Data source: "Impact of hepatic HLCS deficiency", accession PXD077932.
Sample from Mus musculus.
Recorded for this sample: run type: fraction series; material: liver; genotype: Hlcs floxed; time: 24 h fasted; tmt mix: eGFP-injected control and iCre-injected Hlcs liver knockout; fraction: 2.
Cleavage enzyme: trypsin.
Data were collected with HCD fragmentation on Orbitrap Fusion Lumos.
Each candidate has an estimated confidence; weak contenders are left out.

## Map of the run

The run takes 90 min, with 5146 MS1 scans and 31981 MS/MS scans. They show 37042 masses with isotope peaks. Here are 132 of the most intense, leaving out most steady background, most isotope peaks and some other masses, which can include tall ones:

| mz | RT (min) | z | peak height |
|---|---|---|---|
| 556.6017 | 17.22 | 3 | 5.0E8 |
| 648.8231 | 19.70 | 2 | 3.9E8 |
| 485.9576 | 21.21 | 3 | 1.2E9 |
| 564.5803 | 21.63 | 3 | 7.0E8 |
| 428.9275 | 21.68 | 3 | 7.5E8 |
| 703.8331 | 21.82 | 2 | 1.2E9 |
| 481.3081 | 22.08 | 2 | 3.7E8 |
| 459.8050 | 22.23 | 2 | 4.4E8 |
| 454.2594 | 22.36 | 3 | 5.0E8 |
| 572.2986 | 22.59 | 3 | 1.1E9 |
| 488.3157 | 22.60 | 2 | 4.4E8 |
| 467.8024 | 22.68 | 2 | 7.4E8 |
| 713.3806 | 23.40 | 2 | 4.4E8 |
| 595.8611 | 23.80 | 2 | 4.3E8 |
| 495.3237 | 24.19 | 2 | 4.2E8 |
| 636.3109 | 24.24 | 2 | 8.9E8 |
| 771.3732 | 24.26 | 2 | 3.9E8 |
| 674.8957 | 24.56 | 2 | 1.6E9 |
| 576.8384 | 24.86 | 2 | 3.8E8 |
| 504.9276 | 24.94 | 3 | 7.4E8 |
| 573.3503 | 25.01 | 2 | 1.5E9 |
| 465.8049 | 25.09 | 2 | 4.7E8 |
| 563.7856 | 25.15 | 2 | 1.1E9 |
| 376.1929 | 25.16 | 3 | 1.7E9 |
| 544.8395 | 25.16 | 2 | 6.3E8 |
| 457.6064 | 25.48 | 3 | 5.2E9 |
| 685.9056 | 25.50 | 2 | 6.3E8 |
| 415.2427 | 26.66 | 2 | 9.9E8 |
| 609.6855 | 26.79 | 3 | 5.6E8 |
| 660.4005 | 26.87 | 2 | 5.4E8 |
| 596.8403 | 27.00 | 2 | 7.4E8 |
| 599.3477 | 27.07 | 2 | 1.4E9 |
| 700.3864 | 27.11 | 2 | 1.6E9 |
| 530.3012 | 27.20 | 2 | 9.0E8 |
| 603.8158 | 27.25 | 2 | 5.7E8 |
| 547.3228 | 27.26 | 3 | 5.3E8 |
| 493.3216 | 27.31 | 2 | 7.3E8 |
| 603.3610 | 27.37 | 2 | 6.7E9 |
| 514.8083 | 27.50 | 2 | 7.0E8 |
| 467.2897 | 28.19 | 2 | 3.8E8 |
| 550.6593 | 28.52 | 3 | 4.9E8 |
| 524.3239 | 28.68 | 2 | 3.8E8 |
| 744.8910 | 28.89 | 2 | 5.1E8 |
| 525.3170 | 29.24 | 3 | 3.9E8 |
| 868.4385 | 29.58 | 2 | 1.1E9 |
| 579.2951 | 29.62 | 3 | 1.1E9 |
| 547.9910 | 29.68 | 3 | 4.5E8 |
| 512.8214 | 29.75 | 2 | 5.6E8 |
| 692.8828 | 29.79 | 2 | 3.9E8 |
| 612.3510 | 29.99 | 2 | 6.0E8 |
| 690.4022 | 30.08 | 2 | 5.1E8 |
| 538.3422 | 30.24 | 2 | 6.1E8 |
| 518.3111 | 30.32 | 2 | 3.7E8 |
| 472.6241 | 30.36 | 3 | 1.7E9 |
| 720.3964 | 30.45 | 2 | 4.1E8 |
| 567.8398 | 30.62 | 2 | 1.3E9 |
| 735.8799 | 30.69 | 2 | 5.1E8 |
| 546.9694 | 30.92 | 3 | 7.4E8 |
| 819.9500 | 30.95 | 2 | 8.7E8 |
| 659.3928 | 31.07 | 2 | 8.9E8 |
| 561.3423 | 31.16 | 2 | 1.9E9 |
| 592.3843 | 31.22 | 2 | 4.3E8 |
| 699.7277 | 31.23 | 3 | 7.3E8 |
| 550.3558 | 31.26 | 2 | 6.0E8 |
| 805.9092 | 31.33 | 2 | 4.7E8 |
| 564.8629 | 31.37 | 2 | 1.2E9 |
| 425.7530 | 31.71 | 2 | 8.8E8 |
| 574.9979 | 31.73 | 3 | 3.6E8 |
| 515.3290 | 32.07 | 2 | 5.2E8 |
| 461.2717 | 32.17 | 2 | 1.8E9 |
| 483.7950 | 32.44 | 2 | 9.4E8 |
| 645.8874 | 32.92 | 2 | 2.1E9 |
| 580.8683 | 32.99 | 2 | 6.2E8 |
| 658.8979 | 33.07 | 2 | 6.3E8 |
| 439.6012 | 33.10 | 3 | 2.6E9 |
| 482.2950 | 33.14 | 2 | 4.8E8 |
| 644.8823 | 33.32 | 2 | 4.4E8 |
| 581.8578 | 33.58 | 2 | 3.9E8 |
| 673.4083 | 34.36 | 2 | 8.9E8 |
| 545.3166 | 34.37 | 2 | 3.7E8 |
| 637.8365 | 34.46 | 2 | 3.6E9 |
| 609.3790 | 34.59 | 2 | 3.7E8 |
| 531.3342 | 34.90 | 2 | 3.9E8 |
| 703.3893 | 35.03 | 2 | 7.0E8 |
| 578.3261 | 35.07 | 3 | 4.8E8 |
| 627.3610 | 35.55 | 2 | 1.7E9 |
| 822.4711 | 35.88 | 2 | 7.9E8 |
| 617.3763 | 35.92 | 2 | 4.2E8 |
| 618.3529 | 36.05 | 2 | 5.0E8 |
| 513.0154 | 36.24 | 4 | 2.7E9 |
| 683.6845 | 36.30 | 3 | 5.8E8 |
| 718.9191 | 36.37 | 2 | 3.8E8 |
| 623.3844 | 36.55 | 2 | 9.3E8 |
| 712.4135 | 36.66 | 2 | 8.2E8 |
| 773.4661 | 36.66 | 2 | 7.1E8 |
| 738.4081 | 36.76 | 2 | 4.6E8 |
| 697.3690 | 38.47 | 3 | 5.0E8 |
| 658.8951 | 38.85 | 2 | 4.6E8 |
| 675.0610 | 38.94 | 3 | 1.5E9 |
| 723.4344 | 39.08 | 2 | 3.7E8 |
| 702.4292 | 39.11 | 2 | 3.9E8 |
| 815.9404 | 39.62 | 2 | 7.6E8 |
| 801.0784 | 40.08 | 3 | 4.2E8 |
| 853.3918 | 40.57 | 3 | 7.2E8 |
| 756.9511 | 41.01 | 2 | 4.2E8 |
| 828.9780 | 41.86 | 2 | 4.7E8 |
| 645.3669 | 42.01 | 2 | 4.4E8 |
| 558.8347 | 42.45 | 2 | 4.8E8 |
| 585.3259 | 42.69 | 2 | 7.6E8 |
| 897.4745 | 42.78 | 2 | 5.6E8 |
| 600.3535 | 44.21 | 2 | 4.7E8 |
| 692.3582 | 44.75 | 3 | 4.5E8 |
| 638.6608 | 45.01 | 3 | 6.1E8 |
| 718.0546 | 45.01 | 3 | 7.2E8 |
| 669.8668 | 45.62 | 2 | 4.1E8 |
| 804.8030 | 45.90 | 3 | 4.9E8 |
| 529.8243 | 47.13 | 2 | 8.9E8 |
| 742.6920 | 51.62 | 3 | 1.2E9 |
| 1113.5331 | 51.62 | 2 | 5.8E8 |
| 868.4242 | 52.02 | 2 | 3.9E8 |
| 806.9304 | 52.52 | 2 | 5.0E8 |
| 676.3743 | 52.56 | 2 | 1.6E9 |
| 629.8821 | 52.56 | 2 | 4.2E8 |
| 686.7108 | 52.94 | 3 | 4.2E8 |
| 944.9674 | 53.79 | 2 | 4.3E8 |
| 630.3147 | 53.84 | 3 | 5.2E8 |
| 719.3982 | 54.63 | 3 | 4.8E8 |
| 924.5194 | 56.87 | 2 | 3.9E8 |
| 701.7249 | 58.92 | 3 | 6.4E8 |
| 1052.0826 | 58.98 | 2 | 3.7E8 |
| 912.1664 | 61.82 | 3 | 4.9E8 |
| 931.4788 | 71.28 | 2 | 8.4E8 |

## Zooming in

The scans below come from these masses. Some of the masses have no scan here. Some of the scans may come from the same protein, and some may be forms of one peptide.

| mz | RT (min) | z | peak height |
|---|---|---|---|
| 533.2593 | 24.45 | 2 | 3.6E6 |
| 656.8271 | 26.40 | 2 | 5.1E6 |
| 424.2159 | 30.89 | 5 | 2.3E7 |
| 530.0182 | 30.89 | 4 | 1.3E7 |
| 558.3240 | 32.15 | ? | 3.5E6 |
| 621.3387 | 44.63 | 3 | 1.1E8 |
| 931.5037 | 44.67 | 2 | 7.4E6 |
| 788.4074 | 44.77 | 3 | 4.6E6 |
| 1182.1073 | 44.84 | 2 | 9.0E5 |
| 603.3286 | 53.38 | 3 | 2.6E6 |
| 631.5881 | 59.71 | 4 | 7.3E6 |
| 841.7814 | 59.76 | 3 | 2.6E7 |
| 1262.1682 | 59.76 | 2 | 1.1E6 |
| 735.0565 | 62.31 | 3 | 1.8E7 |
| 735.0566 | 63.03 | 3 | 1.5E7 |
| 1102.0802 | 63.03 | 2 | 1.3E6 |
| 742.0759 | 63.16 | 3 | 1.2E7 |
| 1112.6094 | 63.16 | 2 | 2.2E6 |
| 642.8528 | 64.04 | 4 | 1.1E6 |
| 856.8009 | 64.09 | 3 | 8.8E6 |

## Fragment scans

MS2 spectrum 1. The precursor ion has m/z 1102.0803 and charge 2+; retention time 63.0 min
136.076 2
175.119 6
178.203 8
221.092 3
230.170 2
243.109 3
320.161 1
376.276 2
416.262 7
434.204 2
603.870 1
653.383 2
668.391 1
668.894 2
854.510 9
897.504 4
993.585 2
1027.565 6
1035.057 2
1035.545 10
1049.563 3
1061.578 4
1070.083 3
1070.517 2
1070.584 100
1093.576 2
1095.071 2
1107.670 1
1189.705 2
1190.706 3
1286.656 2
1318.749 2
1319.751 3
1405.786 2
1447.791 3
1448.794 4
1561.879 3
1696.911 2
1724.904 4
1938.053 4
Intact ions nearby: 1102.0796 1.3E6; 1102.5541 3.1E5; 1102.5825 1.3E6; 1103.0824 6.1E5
Peptide: YGVNQLEEM(ox)LRPLVEAGLR, probability 0.90
Peak annotations: immonium Y at 136.076; y1 at 175.119; b2 at 221.092; b3 at 320.161; y4 at 416.262; b4 at 434.204; y8 at 854.510; y9-NH3 at 993.585; precursor-CH4SO++ at 1070.083; precursor-NH3++ at 1093.576

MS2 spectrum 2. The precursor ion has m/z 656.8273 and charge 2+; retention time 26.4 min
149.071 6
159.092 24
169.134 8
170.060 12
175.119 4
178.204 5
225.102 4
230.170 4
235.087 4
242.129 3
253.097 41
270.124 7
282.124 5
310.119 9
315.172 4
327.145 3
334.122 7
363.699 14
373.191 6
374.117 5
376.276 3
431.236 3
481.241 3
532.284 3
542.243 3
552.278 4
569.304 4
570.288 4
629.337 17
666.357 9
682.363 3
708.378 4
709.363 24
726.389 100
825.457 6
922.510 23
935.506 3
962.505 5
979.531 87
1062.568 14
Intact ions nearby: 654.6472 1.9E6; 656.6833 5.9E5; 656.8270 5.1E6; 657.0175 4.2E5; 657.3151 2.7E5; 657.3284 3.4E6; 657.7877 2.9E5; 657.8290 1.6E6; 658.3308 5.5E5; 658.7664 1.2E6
Peptide: WM(ox)GPVPPTANAR, probability 0.99
Peak annotations: immonium W at 159.092; y1 at 175.119; b2-CH4SO at 270.124; y6++ at 315.172; b3-CH4SO at 327.145; b2 at 334.122; y7++ at 363.699; y4 at 431.236; int PPTAN at 481.241; y5 at 532.284; int PPTANA at 552.278; y6 at 629.337; y7-H2O at 708.378; y7-NH3 at 709.363; y7 at 726.389; y8 at 825.457; y9 at 922.510; y10-NH3 at 962.505; y10 at 979.531; y11-CH4SO at 1062.568

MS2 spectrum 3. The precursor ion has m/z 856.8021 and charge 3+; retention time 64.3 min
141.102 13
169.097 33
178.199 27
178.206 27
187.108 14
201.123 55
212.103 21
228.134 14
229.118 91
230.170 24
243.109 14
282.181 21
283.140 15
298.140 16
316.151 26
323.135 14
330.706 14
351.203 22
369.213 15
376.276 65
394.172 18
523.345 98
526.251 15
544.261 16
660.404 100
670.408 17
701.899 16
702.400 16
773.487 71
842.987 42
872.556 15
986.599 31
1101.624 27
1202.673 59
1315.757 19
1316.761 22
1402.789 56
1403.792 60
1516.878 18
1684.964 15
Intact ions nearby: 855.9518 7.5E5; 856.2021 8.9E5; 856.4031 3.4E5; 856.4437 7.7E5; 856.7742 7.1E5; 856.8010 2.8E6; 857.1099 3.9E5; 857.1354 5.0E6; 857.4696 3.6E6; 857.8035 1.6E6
Peptide: VELSDVQNPAISITDNVLHFK(tmt), probability 0.98
Peak annotations: int PA-CO at 141.102; int PA at 169.097; a2 at 201.123; int NP at 212.103; int VQ at 228.134; b2 at 229.118; intact tag at 230.170; int QN at 243.109; int PAI at 282.181; int NPA at 283.140; int LSD-H2O at 298.140; int LSD at 316.151; y3++ at 330.706; int PAIS at 369.213; y1 at 376.276; y2 at 523.345; b5-H2O at 526.251; b5 at 544.261; y3 at 660.404; y10++ at 701.899; y10++ isotope at 702.400; y4 at 773.487; y5 at 872.556; y6 at 986.599; y7 at 1101.624; y8 at 1202.673; y9 at 1315.757; y9 isotope at 1316.761; y10 at 1402.789; y10 isotope at 1403.792

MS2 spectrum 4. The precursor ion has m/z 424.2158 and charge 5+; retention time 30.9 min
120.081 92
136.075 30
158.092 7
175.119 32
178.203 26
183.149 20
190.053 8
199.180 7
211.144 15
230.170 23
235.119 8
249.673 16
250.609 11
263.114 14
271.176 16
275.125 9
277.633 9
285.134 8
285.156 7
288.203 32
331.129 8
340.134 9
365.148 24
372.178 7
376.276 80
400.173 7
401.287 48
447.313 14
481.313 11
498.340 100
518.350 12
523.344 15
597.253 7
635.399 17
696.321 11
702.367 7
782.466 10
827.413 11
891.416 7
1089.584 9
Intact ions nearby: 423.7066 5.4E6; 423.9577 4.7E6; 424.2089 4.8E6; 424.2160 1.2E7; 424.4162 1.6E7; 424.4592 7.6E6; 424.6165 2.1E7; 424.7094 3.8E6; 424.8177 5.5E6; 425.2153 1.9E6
Peptide: (ac)-M(ox)HHQSVLHSGYFHPLLR, probability 0.99
Peak annotations: immonium F at 120.081; immonium Y at 136.075; y1-NH3 at 158.092; y1 at 175.119; int PL-CO at 183.149; b1 at 190.053; int PL at 211.144; int HP at 235.119; y4++ at 249.673; b2-CH4SO at 263.114; y2-NH3 at 271.176; int HH at 275.125; int FH at 285.134; y2 at 288.203; b5-H2O++ at 331.129; b5++ at 340.134; b3-CH4SO at 400.173; y3 at 401.287; y4-NH3 at 481.313; y4 at 498.340; y5 at 635.399; y6 at 782.466; b7-CH4SO at 827.413; b7 at 891.416; y9 at 1089.584

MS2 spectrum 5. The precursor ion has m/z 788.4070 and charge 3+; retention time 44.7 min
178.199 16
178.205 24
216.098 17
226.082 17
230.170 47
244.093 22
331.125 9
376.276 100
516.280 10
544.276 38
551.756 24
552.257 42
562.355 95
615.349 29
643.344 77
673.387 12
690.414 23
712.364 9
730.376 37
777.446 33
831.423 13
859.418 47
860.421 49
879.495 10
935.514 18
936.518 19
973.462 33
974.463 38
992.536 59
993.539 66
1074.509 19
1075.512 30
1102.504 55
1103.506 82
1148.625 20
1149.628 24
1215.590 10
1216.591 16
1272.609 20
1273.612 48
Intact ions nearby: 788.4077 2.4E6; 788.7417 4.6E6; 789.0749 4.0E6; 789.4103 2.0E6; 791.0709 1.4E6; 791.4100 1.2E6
Peptide: (tmt)-GPC(cam)VSENELGVGGTSQWK(tmt), probability 0.99
Peak annotations: int SQ at 216.098; int EN-H2O at 226.082; intact tag at 230.170; int EN at 244.093; int SEN at 331.125; y1 at 376.276; a3 at 516.280; b3 at 544.276; y2 at 562.355; a4 at 615.349; b4 at 643.344; y3-NH3 at 673.387; y3 at 690.414; b5-H2O at 712.364; b5 at 730.376; y4 at 777.446; a6 at 831.423; b6 at 859.418; b6 isotope at 860.421; y6 at 935.514; y6 isotope at 936.518; b7 at 973.462; b7 isotope at 974.463; y7 at 992.536; y7 isotope at 993.539; a8 at 1074.509; b8 at 1102.504; y9 at 1148.625; y9 isotope at 1149.628; b9 at 1215.590; b10 at 1272.609

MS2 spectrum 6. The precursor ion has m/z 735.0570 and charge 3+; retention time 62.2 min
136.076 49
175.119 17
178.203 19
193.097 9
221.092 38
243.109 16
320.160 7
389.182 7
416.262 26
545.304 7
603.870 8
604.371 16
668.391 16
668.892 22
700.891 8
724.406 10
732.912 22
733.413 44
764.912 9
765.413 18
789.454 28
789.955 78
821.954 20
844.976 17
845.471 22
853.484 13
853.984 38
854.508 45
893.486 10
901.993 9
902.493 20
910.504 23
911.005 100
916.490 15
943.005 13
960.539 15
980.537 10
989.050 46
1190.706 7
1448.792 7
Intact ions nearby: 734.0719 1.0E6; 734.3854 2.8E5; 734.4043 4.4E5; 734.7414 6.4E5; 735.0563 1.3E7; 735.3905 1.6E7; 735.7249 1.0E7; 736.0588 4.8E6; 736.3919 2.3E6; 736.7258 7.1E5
The same neutral mass as scan 1, at another charge. The peaks in common include that scan's b2, b3, y1, y4 and y8.
Peptide: YGVNQLEEM(ox)LRPLVEAGLR, probability 0.90
Peak annotations: immonium Y at 136.076; y1 at 175.119; a2 at 193.097; b2 at 221.092; b3 at 320.160; y4 at 416.262; y5 at 545.304; y13-CH4SO++ at 732.912; y13++ at 764.912; y8 at 854.508

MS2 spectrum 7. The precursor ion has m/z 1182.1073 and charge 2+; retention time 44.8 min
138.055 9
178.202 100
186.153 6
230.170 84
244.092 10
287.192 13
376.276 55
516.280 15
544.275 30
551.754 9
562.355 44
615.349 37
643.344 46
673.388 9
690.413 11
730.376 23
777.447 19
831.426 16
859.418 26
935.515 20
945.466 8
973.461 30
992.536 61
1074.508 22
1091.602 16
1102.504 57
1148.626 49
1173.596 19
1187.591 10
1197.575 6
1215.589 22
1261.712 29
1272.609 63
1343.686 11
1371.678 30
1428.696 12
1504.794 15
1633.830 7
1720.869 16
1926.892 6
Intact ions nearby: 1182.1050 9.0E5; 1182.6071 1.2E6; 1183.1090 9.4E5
The same neutral mass as scan 5, in a different charge state and at about the same time. Recurring here: scan 5's b10, y1, y2, y3, y4, y6, y7 and y9.
Peptide: (tmt)-GPC(cam)VSENELGVGGTSQWK(tmt), probability 0.99
Peak annotations: intact tag at 230.170; int EN at 244.092; b1 at 287.192; y1 at 376.276; a3 at 516.280; b3 at 544.275; y2 at 562.355; a4 at 615.349; b4 at 643.344; y3-NH3 at 673.388; y3 at 690.413; b5 at 730.376; y4 at 777.447; a6 at 831.426; b6 at 859.418; y6 at 935.515; a7 at 945.466; b7 at 973.461; y7 at 992.536; a8 at 1074.508; y8 at 1091.602; b8 at 1102.504; y9 at 1148.626; precursor-NH3++ at 1173.596; a9 at 1187.591; b9-H2O at 1197.575; b9 at 1215.589; y10 at 1261.712; b10 at 1272.609; a11 at 1343.686; b11 at 1371.678; b12 at 1428.696; y12 at 1504.794; y13 at 1633.830; y14 at 1720.869

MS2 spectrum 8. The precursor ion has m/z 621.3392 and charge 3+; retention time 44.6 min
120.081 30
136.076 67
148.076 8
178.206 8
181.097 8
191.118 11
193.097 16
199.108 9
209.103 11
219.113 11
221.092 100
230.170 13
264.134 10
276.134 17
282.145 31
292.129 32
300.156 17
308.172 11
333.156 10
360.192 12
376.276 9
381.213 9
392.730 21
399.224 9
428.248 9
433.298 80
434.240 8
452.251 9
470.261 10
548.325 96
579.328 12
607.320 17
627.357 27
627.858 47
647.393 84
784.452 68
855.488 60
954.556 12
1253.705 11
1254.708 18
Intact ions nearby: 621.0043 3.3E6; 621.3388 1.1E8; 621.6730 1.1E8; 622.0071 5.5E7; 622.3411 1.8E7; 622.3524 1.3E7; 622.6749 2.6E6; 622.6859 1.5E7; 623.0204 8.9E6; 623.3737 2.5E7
Peptide: YGAFGLPTTVAHVDGK(tmt), probability 0.99
Peak annotations: immonium F at 120.081; immonium Y at 136.076; int PT-H2O at 181.097; int AF-CO at 191.118; a2 at 193.097; int PT at 199.108; int AH at 209.103; int AF at 219.113; b2 at 221.092; intact tag at 230.170; a3 at 264.134; int GAF at 276.134; int PTT-H2O at 282.145; b3 at 292.129; int PTT at 300.156; int VAH at 308.172; int GAFG at 333.156; y1 at 376.276; y5++ at 392.730; int PTTV at 399.224; y6++ at 428.248; y2 at 433.298; int PTTVA at 470.261; y3 at 548.325; int PTTVAH at 607.320; y10++ at 627.357; y4 at 647.393; y5 at 784.452; y6 at 855.488; y7 at 954.556; y10 at 1253.705

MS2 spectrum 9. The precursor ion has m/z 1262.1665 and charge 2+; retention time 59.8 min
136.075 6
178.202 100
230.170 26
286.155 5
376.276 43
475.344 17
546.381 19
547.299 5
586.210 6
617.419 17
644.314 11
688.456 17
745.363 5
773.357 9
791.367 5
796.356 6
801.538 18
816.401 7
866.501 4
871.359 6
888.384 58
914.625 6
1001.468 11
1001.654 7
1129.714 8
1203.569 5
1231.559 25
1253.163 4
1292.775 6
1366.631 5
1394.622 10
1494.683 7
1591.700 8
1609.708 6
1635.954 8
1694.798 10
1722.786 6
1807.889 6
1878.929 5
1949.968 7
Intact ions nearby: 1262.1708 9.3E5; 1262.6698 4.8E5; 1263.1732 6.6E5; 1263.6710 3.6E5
Peptide: VWSRDEDITEYQSILAAAVK(tmt), probability 0.99
Peak annotations: immonium Y at 136.075; intact tag at 230.170; b2 at 286.155; y1 at 376.276; y2 at 475.344; y3 at 546.381; y4 at 617.419; b5 at 644.314; y5 at 688.456; a6 at 745.363; b6 at 773.357; b13-H2O++ at 796.356; y6 at 801.538; b7-NH3 at 871.359; b7 at 888.384; y7 at 914.625; b8 at 1001.468; y8 at 1001.654; y9 at 1129.714; a10 at 1203.569; b10 at 1231.559; precursor-H2O++ at 1253.163; y10 at 1292.775; a11 at 1366.631; b11 at 1394.622; b13-H2O at 1591.700; b13 at 1609.708; y13 at 1635.954; a14 at 1694.798; b14 at 1722.786

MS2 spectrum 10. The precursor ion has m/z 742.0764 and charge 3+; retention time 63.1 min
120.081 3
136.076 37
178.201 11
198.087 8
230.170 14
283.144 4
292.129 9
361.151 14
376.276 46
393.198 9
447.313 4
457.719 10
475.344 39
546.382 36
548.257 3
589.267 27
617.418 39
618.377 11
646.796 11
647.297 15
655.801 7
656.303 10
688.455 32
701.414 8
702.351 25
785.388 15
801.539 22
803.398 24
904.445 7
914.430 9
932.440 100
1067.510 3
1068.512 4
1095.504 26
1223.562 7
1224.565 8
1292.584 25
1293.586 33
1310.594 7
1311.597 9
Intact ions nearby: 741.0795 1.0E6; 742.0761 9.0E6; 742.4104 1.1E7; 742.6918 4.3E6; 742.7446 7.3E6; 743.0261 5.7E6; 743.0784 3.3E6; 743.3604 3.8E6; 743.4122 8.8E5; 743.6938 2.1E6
Relative to scan 9, this peptide measures about 299.11 Da lighter. Recurring here: scan 9's y1, y2, y3, y4, y5 and y6. Moved by the same mass: that scan's b7 to 589.267 (b3 here), b8 to 702.351 (b4 here), b10 to 932.440 (b6 here), b11 to 1095.504 (b7 here), b13 to 1310.594 (b9 here).
Peptide: (tmt)-DEDITEYQSILAAAVK(tmt), probability 0.99
Peak annotations: immonium Y at 136.076; intact tag at 230.170; int YQ at 292.129; y1 at 376.276; y2 at 475.344; y3 at 546.382; b3 at 589.267; y4 at 617.418; y5 at 688.455; b4 at 702.351; b5-H2O at 785.388; y6 at 801.539; b5 at 803.398; a6 at 904.445; b6-H2O at 914.430; b6 at 932.440; a7 at 1067.510; a7 isotope at 1068.512; b7 at 1095.504; b8 at 1223.562; b8 isotope at 1224.565; b9-H2O at 1292.584; b9-H2O isotope at 1293.586; b9 at 1310.594; b9 isotope at 1311.597

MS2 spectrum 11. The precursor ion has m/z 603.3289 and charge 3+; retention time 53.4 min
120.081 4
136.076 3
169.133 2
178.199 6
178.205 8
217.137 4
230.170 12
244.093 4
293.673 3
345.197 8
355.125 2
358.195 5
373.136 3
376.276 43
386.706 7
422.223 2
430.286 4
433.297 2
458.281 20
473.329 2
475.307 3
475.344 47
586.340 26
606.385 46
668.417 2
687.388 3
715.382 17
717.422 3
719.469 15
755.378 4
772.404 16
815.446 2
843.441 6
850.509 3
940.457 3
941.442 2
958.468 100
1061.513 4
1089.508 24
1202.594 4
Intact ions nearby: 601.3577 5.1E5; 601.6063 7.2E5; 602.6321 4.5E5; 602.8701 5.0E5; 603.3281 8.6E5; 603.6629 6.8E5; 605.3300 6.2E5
Peptide: (tmt)-DIQEGADMLMVK(tmt), probability 0.99
Peak annotations: intact tag at 230.170; int GAD at 244.093; b1 at 345.197; int EGAD at 373.136; y1 at 376.276; a2 at 430.286; b2 at 458.281; y2 at 475.344; b3 at 586.340; y3 at 606.385; a4 at 687.388; b4 at 715.382; y4 at 719.469; b5-NH3 at 755.378; b5 at 772.404; a6 at 815.446; b6 at 843.441; y5 at 850.509; b7-H2O at 940.457; b7-NH3 at 941.442; b7 at 958.468; a8 at 1061.513; b8 at 1089.508; b9 at 1202.594

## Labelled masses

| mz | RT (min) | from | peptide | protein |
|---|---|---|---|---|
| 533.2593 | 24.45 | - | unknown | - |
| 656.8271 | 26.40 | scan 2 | WM(ox)GPVPPTANAR | Gstk1 |
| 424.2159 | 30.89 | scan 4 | (ac)-M(ox)HHQSVLHSGYFHPLLR | Alad |
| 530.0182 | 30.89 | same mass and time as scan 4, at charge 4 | (ac)-M(ox)HHQSVLHSGYFHPLLR | Alad |
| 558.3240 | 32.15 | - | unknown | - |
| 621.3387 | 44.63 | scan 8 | YGAFGLPTTVAHVDGK(tmt) | Gstk1 |
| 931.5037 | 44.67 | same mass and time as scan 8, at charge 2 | YGAFGLPTTVAHVDGK(tmt) | Gstk1 |
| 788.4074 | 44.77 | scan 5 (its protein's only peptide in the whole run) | (tmt)-GPC(cam)VSENELGVGGTSQWK(tmt) | Sec23b (rests on one peptide) |
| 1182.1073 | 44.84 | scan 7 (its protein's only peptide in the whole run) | (tmt)-GPC(cam)VSENELGVGGTSQWK(tmt) | Sec23b (rests on one peptide) |
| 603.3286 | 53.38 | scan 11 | (tmt)-DIQEGADMLMVK(tmt) | Alad |
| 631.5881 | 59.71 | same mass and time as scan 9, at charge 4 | VWSRDEDITEYQSILAAAVK(tmt) | Gstk1 |
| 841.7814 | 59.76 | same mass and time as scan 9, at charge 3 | VWSRDEDITEYQSILAAAVK(tmt) | Gstk1 |
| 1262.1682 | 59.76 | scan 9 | VWSRDEDITEYQSILAAAVK(tmt) | Gstk1 |
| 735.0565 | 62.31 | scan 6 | YGVNQLEEM(ox)LRPLVEAGLR | Alad |
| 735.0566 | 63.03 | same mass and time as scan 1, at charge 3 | YGVNQLEEM(ox)LRPLVEAGLR | Alad |
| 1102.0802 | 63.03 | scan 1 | YGVNQLEEM(ox)LRPLVEAGLR | Alad |
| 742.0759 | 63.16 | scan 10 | (tmt)-DEDITEYQSILAAAVK(tmt) | Gstk1 |
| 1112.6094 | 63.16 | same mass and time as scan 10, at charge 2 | (tmt)-DEDITEYQSILAAAVK(tmt) | Gstk1 |
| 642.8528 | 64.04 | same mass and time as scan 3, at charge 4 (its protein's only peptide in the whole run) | VELSDVQNPAISITDNVLHFK(tmt) | Hacd3 (rests on one peptide) |
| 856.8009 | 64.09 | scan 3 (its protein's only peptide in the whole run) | VELSDVQNPAISITDNVLHFK(tmt) | Hacd3 (rests on one peptide) |

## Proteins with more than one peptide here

- Scans 1, 4, 6 and 11: 3 peptides of Delta-aminolevulinic acid dehydratase (Alad, P10518). These scans cover residues 1-17, 56-74 and 241-252 of its 330 residues.
- Scans 2, 8, 9 and 10: 4 peptides of Glutathione S-transferase kappa 1 (Gstk1, Q9DCM2). These scans cover residues 125-144, 178-193 and 214-225 of its 226 residues.